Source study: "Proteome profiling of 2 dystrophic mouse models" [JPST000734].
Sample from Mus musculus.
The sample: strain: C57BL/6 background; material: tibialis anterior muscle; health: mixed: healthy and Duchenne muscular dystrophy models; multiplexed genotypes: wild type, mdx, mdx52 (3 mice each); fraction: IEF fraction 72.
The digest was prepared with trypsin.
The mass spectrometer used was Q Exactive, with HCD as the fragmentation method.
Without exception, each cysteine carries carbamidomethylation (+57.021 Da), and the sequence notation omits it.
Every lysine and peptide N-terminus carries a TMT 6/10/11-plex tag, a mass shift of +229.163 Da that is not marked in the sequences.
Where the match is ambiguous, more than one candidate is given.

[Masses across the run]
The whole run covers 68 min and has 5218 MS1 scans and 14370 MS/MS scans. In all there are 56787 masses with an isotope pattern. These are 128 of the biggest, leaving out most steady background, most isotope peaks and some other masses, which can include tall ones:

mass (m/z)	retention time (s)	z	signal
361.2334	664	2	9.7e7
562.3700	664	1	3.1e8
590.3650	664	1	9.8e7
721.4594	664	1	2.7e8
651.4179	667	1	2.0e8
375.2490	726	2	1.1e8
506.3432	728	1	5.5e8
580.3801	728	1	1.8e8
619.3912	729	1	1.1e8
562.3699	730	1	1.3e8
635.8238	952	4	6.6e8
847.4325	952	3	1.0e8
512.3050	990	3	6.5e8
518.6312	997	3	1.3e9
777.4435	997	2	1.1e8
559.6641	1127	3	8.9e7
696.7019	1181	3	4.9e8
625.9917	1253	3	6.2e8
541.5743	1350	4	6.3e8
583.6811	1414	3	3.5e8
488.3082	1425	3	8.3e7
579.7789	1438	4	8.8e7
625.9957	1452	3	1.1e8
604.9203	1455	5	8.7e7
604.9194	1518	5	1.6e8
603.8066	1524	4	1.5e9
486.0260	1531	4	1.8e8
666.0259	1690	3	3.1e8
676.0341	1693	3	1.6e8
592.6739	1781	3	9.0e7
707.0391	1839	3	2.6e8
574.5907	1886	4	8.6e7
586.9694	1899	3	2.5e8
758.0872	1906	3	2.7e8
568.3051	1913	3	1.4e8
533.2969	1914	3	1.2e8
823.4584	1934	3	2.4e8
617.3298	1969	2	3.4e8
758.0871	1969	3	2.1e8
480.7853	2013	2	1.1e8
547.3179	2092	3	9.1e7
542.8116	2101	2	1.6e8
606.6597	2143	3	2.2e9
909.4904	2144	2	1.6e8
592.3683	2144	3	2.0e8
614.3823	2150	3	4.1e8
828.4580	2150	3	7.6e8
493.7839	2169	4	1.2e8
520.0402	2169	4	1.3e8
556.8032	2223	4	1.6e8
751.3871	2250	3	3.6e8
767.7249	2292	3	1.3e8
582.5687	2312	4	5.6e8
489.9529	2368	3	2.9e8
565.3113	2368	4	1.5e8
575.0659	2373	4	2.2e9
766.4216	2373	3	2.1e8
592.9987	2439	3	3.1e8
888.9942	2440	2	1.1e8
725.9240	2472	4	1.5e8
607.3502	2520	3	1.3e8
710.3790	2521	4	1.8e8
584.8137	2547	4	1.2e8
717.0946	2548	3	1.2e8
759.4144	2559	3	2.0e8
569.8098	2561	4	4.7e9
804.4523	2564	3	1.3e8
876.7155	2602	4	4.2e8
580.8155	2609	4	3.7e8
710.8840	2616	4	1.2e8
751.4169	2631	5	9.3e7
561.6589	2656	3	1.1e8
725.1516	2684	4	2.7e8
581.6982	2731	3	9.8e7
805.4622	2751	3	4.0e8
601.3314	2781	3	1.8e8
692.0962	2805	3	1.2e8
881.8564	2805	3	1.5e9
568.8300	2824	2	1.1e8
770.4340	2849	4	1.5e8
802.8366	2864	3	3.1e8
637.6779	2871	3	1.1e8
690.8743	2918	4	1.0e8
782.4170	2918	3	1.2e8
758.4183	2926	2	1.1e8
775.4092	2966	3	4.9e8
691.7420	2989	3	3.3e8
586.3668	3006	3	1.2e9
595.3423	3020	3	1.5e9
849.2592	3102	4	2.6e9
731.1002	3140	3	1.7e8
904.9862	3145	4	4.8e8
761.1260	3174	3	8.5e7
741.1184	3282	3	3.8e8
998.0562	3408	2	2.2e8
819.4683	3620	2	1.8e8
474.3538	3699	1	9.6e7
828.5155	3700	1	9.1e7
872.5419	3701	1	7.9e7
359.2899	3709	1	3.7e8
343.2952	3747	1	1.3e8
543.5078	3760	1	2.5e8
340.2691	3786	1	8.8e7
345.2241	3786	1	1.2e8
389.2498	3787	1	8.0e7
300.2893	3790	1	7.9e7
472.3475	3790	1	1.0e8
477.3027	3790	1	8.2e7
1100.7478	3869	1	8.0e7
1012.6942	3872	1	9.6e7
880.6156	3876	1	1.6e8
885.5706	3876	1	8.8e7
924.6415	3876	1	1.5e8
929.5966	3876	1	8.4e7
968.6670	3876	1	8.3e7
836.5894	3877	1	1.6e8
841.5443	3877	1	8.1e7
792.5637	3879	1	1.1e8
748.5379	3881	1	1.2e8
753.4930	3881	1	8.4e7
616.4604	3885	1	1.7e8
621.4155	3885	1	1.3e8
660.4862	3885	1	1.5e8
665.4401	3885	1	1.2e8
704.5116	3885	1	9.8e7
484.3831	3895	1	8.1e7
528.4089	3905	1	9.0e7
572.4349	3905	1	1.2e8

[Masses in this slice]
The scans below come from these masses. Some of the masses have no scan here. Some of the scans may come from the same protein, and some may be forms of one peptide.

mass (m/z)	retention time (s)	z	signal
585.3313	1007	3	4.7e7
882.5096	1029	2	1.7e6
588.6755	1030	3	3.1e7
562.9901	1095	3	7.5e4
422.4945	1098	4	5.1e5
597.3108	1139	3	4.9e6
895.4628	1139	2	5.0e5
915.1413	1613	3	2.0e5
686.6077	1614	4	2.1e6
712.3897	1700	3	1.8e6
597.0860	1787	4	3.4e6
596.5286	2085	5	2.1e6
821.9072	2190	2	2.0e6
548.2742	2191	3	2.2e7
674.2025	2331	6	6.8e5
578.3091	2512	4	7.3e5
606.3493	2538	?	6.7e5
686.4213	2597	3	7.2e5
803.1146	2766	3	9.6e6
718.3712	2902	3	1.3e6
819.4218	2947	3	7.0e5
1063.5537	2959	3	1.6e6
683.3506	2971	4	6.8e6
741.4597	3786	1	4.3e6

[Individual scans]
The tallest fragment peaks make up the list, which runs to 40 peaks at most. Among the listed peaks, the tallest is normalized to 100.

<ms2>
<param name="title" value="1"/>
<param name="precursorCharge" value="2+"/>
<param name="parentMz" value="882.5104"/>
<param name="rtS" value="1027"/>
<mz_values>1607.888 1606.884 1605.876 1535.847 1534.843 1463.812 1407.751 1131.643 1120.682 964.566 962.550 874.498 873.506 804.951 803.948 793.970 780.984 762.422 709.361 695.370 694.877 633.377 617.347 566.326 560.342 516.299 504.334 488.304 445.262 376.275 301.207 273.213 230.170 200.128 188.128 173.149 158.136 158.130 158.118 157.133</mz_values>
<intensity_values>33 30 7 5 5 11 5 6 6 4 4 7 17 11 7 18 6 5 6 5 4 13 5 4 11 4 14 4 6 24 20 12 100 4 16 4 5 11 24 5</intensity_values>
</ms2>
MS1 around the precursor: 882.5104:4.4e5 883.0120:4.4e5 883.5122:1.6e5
Matches:
- ASGAEKEEQK - 99%
Source protein: GTPase IMAP family member 4 (Gimap4, Q99JY3)
Annotated peaks: 376.275 [y1], 504.334 [y2], 633.377 [y3], 762.422 [y4], 560.342 [y5^2], 1463.812 [y9], 301.207 [b1], 445.262 [b3], 516.299 [b4], 1131.643 [b7], 566.326 [b7^2], 694.877 [b9^2], 273.213 [a1], 488.304 [a4], 873.506 [parent-H2O^2], 230.170 [intact tag]

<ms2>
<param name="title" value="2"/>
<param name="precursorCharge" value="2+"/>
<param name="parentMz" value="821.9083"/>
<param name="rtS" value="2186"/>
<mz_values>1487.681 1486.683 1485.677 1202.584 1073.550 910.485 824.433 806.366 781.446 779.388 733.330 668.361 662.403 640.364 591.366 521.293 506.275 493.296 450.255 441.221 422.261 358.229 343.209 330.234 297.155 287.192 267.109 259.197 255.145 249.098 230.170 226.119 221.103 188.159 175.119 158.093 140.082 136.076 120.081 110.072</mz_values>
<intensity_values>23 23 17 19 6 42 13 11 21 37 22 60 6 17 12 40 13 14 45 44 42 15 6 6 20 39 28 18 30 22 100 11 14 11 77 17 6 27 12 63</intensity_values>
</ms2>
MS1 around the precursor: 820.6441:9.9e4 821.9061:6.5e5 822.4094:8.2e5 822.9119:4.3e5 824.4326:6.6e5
Matches:
- GYAFIEYEHER - 99%
Source protein: U1 small nuclear ribonucleoprotein 70 kDa (Snrnp70, Q62376)
Annotated peaks: 175.119 [y1], 441.221 [y3], 733.330 [y5], 287.192 [b1], 450.255 [b2], 521.293 [b3], 668.361 [b4], 781.446 [b5], 910.485 [b6], 1073.550 [b7], 1202.584 [b8], 158.093 [y1-NH3], 259.197 [a1], 422.261 [a2], 493.296 [a3], 640.364 [a4], 249.098 [internal EH-H2O], 267.109 [internal EH], 110.072 [Imm-H], 120.081 [Imm-F], 136.076 [Imm-Y], 230.170 [intact tag]

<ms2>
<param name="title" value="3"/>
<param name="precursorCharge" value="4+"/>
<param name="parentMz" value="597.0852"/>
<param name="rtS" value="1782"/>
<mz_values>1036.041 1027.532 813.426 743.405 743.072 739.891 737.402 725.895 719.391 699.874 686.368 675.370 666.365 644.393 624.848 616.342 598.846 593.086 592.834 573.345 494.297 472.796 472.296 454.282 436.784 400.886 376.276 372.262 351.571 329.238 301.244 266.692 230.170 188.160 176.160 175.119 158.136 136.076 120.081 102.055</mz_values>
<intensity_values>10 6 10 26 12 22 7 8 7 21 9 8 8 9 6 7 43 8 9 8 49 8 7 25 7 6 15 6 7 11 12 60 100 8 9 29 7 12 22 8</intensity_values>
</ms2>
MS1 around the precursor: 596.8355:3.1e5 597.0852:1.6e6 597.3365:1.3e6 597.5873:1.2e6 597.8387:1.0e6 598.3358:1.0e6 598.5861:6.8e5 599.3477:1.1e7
Matches:
- VGKEDSSSTEFVEKR - 99%
Source protein: Sorting nexin-2 (Snx2, Q9CWK8)
Annotated peaks: 175.119 [y1], 266.692 [y2^2], 454.282 [y5^2], 699.874 [y10^2], 686.368 [y14^3], 329.238 [b1], 372.262 [b3^2], 436.784 [b4^2], 494.297 [b5^2], 624.848 [b8^2], 675.370 [b9^2], 739.891 [b10^2], 813.426 [b11^2], 644.393 [y3-NH3], 666.365 [b9-H2O^2], 301.244 [a1], 592.834 [parent-NH3^4], 102.055 [Imm-E], 120.081 [Imm-F], 230.170 [intact tag], 593.086 [parent-NH3^4 13C]

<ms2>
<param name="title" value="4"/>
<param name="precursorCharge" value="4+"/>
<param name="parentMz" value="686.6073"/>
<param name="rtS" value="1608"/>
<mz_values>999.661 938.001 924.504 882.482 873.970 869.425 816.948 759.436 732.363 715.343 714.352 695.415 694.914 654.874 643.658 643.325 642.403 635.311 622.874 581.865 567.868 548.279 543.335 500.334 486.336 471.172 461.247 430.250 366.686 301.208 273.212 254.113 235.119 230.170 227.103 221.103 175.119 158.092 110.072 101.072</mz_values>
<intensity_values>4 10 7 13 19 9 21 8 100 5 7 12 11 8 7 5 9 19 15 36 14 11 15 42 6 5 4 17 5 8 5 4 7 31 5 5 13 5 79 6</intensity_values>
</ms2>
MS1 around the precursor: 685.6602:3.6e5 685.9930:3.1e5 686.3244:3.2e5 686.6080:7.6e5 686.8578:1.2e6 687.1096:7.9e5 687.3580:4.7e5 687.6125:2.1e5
Matches:
- AEIVKYPEEDNQHPSSAQSR - 99%
Source protein: Ras-related protein Rab-28 (Rab28, A0A0J9YV85)
Annotated peaks: 175.119 [y1], 461.247 [y4], 548.279 [y5], 635.311 [y6], 732.363 [y7], 366.686 [y7^2], 869.425 [y8], 301.208 [b1], 430.250 [b2], 543.335 [b3], 642.403 [b4], 999.661 [b5], 500.334 [b5^2], 581.865 [b6^2], 694.914 [b8^2], 759.436 [b9^2], 816.948 [b10^2], 873.970 [b11^2], 938.001 [b12^2], 158.092 [y1-NH3], 714.352 [y7-H2O], 715.343 [y7-NH3], 273.212 [a1], 227.103 [internal PE], 235.119 [internal HP], 471.172 [internal PEED], 101.072 [Imm-Q], 110.072 [Imm-H], 230.170 [intact tag], 695.415 [b8^2 13C]

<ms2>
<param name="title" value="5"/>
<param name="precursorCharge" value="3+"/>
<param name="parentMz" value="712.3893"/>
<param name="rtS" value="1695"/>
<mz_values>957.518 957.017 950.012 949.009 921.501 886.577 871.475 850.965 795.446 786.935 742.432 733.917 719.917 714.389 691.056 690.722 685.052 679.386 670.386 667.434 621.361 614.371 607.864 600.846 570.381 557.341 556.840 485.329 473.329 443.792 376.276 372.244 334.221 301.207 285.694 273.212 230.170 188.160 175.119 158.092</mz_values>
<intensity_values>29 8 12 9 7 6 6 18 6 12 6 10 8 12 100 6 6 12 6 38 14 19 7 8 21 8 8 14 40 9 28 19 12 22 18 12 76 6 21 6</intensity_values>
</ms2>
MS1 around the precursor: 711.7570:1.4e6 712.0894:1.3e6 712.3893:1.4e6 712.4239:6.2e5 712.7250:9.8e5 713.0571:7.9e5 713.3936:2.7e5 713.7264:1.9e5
Matches:
- AALEQEKESQQLM(ox)R - 99%
Source protein: Early endosome antigen 1 (Eea1, Q8BL66)
Annotated peaks: 175.119 [y1], 301.207 [b1], 372.244 [b2], 485.329 [b3], 614.371 [b4], 742.432 [b5], 871.475 [b6], 679.386 [b8^2], 786.935 [b10^2], 850.965 [b11^2], 158.092 [y1-NH3], 670.386 [b8-H2O^2], 714.389 [b9-NH3^2], 273.212 [a1], 691.056 [parent-CH4SO^3], 230.170 [intact tag]

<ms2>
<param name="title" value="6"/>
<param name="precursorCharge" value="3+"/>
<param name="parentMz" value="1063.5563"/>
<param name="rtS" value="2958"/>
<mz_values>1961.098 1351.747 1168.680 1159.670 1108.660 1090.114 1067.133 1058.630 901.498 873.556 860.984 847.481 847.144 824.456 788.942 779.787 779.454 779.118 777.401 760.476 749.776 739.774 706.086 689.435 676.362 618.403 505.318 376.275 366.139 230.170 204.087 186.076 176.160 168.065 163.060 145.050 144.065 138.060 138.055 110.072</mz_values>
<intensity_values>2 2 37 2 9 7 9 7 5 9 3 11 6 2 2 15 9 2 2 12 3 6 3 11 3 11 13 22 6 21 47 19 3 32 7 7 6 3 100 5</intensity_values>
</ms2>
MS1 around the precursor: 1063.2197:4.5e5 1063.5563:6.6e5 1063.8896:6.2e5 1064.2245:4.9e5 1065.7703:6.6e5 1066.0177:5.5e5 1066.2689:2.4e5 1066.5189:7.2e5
Matches:
- N(HexNAc2Hex4)STKEEILAALEK picked at isotope +1 - 90%
Source protein: Prosaposin (Psap, Q61207)
Annotated peaks: 376.275 [y1], 505.318 [y2], 618.403 [y3], 689.435 [y4], 760.476 [y5], 873.556 [y6], 138.055 [ox HexNAc fragment], 144.065 [ox HexNAc fragment], 168.065 [ox HexNAc-2H2O], 186.076 [ox HexNAc-H2O], 204.087 [ox HexNAc], 366.139 [ox HexHexNAc], 779.454 [Y1^3], 847.144 [Y2^3], 1067.133 [Y0^2], 1168.680 [Y1^2], 230.170 [intact tag], 779.787 [Y1^3 13C], 847.481 [Y2^3 13C]

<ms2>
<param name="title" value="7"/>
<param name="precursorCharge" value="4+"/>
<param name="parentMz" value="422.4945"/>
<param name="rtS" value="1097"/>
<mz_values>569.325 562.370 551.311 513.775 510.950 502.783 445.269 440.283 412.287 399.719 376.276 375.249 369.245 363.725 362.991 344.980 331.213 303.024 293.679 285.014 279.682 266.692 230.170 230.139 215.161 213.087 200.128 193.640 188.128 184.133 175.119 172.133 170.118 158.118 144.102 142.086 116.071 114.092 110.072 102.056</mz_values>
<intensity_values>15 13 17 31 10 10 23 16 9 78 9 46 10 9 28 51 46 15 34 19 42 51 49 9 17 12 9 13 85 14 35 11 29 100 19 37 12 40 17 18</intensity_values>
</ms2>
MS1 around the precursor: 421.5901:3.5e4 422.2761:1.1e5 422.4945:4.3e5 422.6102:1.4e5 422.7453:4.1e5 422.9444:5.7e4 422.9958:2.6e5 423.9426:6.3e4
Matches:
- RAEPDLDEKR - 99%
Source protein: Heparan-alpha-glucosaminide N-acetyltransferase (Hgsnat, Q3UDW8)
Annotated peaks: 175.119 [y1], 266.692 [y2^2], 331.213 [y3^2], 445.269 [y5^2], 502.783 [y6^2], 551.311 [y7^2], 193.640 [b1^2], 293.679 [b3^2], 399.719 [b5^2], 513.775 [b7^2], 440.283 [b2-NH3], 569.325 [b3-NH3], 102.056 [Imm-E], 230.170 [intact tag]

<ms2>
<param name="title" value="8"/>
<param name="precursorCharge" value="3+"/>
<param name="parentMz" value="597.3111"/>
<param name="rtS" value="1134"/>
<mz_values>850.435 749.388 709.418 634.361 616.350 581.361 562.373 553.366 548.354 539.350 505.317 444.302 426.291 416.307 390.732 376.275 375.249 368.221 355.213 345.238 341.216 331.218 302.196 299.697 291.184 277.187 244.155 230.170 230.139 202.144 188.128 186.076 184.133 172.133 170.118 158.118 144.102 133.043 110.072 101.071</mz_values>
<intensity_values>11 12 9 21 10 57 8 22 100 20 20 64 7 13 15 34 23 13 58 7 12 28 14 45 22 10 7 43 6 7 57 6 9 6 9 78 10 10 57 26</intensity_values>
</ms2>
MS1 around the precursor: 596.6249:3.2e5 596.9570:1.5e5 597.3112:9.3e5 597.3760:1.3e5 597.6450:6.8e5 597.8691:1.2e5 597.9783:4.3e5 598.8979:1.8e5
Matches:
- TLHQACTDEEK - 99%
Source protein: Dynein axonemal assembly factor 5 (Dnaaf5, B9EJR8)
Annotated peaks: 376.275 [y1], 505.317 [y2], 634.361 [y3], 749.388 [y4], 850.435 [y5], 331.218 [b1], 444.302 [b2], 581.361 [b3], 291.184 [b3^2], 709.418 [b4], 355.213 [b4^2], 390.732 [b5^2], 244.155 [y2-H2O^2], 616.350 [y3-H2O], 426.291 [b2-H2O], 416.307 [a2], 553.366 [a3], 101.071 [Imm-Q], 110.072 [Imm-H], 133.043 [Imm-C(cam)], 230.170 [intact tag]

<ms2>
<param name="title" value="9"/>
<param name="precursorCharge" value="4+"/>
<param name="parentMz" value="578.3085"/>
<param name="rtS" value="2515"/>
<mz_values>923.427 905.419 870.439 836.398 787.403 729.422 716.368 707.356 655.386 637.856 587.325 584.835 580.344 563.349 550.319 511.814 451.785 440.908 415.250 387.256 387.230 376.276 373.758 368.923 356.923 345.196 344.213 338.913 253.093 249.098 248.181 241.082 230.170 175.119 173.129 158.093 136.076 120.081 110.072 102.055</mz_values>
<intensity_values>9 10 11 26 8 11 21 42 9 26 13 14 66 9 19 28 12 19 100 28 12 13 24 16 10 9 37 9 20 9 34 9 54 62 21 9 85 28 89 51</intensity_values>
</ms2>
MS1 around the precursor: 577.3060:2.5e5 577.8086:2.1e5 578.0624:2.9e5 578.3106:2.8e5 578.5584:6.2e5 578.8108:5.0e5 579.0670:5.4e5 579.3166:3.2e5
Matches:
- NAYEESLDHFETLKR - 75%
Annotated peaks: 175.119 [y1], 373.758 [y4^2], 511.814 [y6^2], 580.344 [y7^2], 387.230 [y7^3], 637.856 [y8^2], 344.213 [b1], 415.250 [b2], 707.356 [b4], 836.398 [b5], 923.427 [b6], 158.093 [y1-NH3], 905.419 [b6-H2O], 387.256 [a2], 550.319 [a3], 253.093 [internal DH], 102.055 [Imm-E], 110.072 [Imm-H], 120.081 [Imm-F], 136.076 [Imm-Y], 230.170 [intact tag]

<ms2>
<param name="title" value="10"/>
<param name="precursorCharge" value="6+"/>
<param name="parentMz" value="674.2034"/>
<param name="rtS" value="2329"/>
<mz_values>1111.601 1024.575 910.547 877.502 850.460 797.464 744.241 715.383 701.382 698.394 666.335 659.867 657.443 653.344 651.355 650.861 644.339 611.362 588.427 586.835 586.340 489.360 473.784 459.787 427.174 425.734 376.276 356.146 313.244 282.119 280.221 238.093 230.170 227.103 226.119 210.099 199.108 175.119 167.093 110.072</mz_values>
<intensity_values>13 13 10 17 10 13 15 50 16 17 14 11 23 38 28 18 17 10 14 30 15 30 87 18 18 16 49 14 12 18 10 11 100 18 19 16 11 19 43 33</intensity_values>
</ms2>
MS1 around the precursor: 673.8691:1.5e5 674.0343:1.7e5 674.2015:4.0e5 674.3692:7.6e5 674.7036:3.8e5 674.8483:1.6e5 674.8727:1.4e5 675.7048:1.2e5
Matches:
- TEEKPEEEPAPEEHKPQSLQELVSHTVVR - 90%
Source protein: Ryanodine receptor 1 (Ryr1, E9PZQ0)
Annotated peaks: 175.119 [y1], 611.362 [y5], 698.394 [y6], 797.464 [y7], 910.547 [y8], 473.784 [b4^2], 586.835 [b6^2], 651.355 [b7^2], 356.146 [internal PEE], 850.460 [internal PEEHK], 110.072 [Imm-H], 230.170 [intact tag]

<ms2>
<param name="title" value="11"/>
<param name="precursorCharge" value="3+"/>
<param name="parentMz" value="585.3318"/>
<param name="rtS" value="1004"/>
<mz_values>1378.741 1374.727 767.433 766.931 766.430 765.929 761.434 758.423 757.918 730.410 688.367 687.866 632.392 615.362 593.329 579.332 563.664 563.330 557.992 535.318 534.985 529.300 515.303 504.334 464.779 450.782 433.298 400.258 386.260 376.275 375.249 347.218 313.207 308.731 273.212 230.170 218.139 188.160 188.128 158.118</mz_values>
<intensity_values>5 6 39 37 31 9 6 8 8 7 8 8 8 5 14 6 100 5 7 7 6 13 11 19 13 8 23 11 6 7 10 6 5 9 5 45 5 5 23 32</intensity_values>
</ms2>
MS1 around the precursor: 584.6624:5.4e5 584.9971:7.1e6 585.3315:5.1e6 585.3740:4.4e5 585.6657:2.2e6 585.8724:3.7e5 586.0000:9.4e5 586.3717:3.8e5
Matches: not identified

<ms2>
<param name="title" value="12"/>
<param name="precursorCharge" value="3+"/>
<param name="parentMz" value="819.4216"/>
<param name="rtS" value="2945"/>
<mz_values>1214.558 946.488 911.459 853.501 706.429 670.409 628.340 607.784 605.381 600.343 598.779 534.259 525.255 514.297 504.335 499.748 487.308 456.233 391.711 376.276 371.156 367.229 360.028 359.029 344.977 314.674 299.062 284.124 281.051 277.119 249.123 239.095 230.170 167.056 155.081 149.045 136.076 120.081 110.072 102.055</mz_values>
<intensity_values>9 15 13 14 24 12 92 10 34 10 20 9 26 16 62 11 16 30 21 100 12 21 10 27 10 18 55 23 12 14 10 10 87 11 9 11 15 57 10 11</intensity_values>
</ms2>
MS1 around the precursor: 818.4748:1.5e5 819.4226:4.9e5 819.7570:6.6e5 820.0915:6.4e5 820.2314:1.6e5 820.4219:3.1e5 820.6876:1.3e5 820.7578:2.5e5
Matches:
- HFNPGESSEIFEFTTQK - 99%
Source protein: Voltage-dependent calcium channel gamma-1 subunit (Cacng1, O70578)
Annotated peaks: 376.276 [y1], 504.335 [y2], 605.381 [y3], 706.429 [y4], 853.501 [y5], 367.229 [b1], 514.297 [b2], 628.340 [b3], 314.674 [b3^2], 391.711 [b5^2], 911.459 [b6], 456.233 [b6^2], 499.748 [b7^2], 1214.558 [b9], 607.784 [b9^2], 487.308 [y2-NH3], 534.259 [b8-H2O^2], 598.779 [b9-H2O^2], 600.343 [a3], 155.081 [internal PG], 249.123 [internal FT], 277.119 [internal FE], 284.124 [internal PGE], 371.156 [internal PGES], 102.055 [Imm-E], 110.072 [Imm-H], 120.081 [Imm-F], 230.170 [intact tag]

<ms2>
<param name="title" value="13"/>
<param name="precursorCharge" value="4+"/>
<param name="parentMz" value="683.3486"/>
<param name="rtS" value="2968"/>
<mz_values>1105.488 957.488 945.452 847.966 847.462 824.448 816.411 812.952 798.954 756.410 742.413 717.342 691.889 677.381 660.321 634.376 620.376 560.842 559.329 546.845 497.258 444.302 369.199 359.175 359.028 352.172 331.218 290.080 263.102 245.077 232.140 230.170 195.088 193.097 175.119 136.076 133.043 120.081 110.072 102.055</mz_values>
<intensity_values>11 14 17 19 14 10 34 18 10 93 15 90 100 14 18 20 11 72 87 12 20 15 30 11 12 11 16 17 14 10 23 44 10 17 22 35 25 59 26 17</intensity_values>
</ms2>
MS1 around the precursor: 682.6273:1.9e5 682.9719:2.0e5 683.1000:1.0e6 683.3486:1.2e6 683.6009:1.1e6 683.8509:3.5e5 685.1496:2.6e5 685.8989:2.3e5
Matches:
- TLDFGKFDEICEVGYQHGR picked at isotope +1 - 99%
Source protein: Patatin-like phospholipase domain-containing protein 7 (Pnpla7, A2AJ88)
Annotated peaks: 175.119 [y1], 232.140 [y2], 369.199 [y3], 497.258 [y4], 660.321 [y5], 717.342 [y6], 359.175 [y6^2], 816.411 [y7], 945.452 [y8], 1105.488 [y9], 331.218 [b1], 444.302 [b2], 559.329 [b3], 560.842 [b6^2], 634.376 [b7^2], 691.889 [b8^2], 756.410 [b9^2], 812.952 [b10^2], 957.488 [b12^2], 352.172 [y3-NH3], 195.088 [internal HG], 245.077 [internal DE], 263.102 [internal DF], 290.080 [internal CE], 677.381 [internal DFGK], 102.055 [Imm-E], 110.072 [Imm-H], 120.081 [Imm-F], 133.043 [Imm-C(cam)], 136.076 [Imm-Y], 230.170 [intact tag]

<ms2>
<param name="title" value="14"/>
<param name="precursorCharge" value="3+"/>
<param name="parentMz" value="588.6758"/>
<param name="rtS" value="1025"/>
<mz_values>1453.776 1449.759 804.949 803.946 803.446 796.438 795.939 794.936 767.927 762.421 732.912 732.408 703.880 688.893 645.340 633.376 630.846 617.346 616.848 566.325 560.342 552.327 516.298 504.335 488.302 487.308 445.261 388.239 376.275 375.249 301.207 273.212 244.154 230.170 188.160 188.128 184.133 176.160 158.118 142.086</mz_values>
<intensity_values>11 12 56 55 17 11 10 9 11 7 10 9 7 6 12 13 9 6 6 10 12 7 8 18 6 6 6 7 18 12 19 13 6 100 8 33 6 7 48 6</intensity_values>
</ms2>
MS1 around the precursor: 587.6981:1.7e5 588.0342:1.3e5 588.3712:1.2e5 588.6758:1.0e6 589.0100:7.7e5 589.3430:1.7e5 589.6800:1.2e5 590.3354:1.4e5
Same neutral mass as scan 1, in a different charge state and at about the same time. Recurring here: that scan's b3, b4, b7^2, y1, y2, y3, y4 and y5^2.
Matches:
- ASGAEKEEQK - 99%
Source protein: GTPase IMAP family member 4 (Gimap4, Q99JY3)
Annotated peaks: 376.275 [y1], 504.335 [y2], 633.376 [y3], 762.421 [y4], 560.342 [y5^2], 688.893 [y8^2], 732.408 [y9^2], 301.207 [b1], 388.239 [b2], 445.261 [b3], 516.298 [b4], 645.340 [b5], 566.325 [b7^2], 630.846 [b8^2], 487.308 [y2-NH3], 244.154 [y2-NH3^2], 273.212 [a1], 488.302 [a4], 617.346 [a5], 230.170 [intact tag], 732.912 [y9^2 13C]

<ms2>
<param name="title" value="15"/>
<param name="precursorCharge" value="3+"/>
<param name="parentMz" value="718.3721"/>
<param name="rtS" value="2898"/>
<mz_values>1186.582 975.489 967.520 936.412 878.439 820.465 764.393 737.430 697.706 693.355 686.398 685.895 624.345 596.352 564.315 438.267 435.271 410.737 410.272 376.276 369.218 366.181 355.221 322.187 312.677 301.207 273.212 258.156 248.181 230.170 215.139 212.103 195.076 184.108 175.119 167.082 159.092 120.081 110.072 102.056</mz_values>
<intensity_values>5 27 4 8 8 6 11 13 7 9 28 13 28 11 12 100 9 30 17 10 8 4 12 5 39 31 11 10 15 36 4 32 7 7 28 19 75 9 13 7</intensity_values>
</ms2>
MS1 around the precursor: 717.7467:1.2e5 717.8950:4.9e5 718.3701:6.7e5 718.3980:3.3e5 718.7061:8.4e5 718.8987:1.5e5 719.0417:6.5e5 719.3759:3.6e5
Matches:
- AHWLTEPNPNAEELFR - 99%
Source protein: Ryanodine receptor 1 (Ryr1, E9PZQ0)
Annotated peaks: 175.119 [y1], 322.187 [y2], 435.271 [y3], 564.315 [y4], 693.355 [y5], 764.393 [y6], 878.439 [y7], 975.489 [y8], 1186.582 [y10], 301.207 [b1], 438.267 [b2], 624.345 [b3], 312.677 [b3^2], 737.430 [b4], 369.218 [b4^2], 967.520 [b6], 820.465 [b5-H2O], 410.737 [b5-H2O^2], 273.212 [a1], 410.272 [a2], 596.352 [a3], 184.108 [internal PN-CO], 212.103 [internal PN], 215.139 [internal LT], 102.056 [Imm-E], 110.072 [Imm-H], 120.081 [Imm-F], 159.092 [Imm-W], 230.170 [intact tag]

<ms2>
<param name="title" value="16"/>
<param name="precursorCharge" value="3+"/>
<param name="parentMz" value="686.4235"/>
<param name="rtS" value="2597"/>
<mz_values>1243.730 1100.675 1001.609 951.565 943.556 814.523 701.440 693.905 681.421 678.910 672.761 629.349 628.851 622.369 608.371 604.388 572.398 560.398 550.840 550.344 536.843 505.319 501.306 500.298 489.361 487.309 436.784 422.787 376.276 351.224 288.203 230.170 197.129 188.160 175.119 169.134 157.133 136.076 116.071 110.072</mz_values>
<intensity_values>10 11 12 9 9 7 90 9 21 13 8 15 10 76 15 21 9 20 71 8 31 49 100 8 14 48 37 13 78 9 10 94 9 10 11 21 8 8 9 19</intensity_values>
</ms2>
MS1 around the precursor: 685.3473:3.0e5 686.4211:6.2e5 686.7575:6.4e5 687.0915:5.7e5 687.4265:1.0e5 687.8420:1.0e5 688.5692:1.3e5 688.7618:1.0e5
Matches:
- GKVEEVE(me)LPVEK - 90%
Source protein: Protein arginine N-methyltransferase 1 (Prmt1, Q9JIF0) (or a close relative)
Annotated peaks: 376.276 [y1], 505.319 [y2], 604.388 [y3], 701.440 [y4], 351.224 [y4^2], 814.523 [y5], 436.784 [b4^2], 1001.609 [b5], 501.306 [b5^2], 1100.675 [b6], 550.840 [b6^2], 1243.730 [b7], 622.369 [b7^2], 678.910 [b8^2], 487.309 [y2-H2O], 169.134 [internal PV-CO], 197.129 [internal PV], 230.170 [intact tag]

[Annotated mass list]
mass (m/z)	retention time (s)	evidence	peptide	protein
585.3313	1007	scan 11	unlabelled	-
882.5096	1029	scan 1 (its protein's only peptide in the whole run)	ASGAEKEEQK	Gimap4 (rests on one peptide)
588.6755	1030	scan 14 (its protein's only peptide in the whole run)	ASGAEKEEQK	Gimap4 (rests on one peptide)
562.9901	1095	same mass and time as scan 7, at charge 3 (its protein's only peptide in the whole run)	RAEPDLDEKR	Hgsnat (rests on one peptide)
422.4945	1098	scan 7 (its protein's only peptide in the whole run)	RAEPDLDEKR	Hgsnat (rests on one peptide)
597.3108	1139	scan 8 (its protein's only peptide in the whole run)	TLHQACTDEEK	Dnaaf5 (rests on one peptide)
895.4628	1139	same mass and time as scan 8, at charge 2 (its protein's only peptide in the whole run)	TLHQACTDEEK	Dnaaf5 (rests on one peptide)
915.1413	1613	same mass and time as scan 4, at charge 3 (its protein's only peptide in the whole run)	AEIVKYPEEDNQHPSSAQSR	Rab28 (rests on one peptide)
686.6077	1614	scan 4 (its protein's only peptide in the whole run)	AEIVKYPEEDNQHPSSAQSR	Rab28 (rests on one peptide)
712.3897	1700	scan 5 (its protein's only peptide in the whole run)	AALEQEKESQQLM(ox)R	Eea1 (rests on one peptide)
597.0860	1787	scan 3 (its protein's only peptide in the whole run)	VGKEDSSSTEFVEKR	Snx2 (rests on one peptide)
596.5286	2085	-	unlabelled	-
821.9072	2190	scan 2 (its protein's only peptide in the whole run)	GYAFIEYEHER	Snrnp70 (rests on one peptide)
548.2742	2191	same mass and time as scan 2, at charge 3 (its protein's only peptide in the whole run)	GYAFIEYEHER	Snrnp70 (rests on one peptide)
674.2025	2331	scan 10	TEEKPEEEPAPEEHKPQSLQELVSHTVVR	Ryr1
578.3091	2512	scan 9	NAYEESLDHFETLKR (uncertain)	-
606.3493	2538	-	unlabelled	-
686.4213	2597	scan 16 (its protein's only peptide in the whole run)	GKVEEVE(me)LPVEK	Prmt1 (or a close relative) (rests on one peptide)
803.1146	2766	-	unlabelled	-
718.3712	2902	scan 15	AHWLTEPNPNAEELFR	Ryr1
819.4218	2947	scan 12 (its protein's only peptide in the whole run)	HFNPGESSEIFEFTTQK	Cacng1 (rests on one peptide)
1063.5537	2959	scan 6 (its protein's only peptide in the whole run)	N(HexNAc2Hex4)STKEEILAALEK picked at isotope +1	Psap (rests on one peptide)
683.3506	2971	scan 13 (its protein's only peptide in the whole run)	TLDFGKFDEICEVGYQHGR picked at isotope +1	Pnpla7 (rests on one peptide)
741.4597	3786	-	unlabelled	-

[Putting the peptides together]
- Scans 10 and 15: 2 peptides of Ryanodine receptor 1 (Ryr1, E9PZQ0). These scans cover residues 2077-2105 and 3422-3437 of its 5035 residues.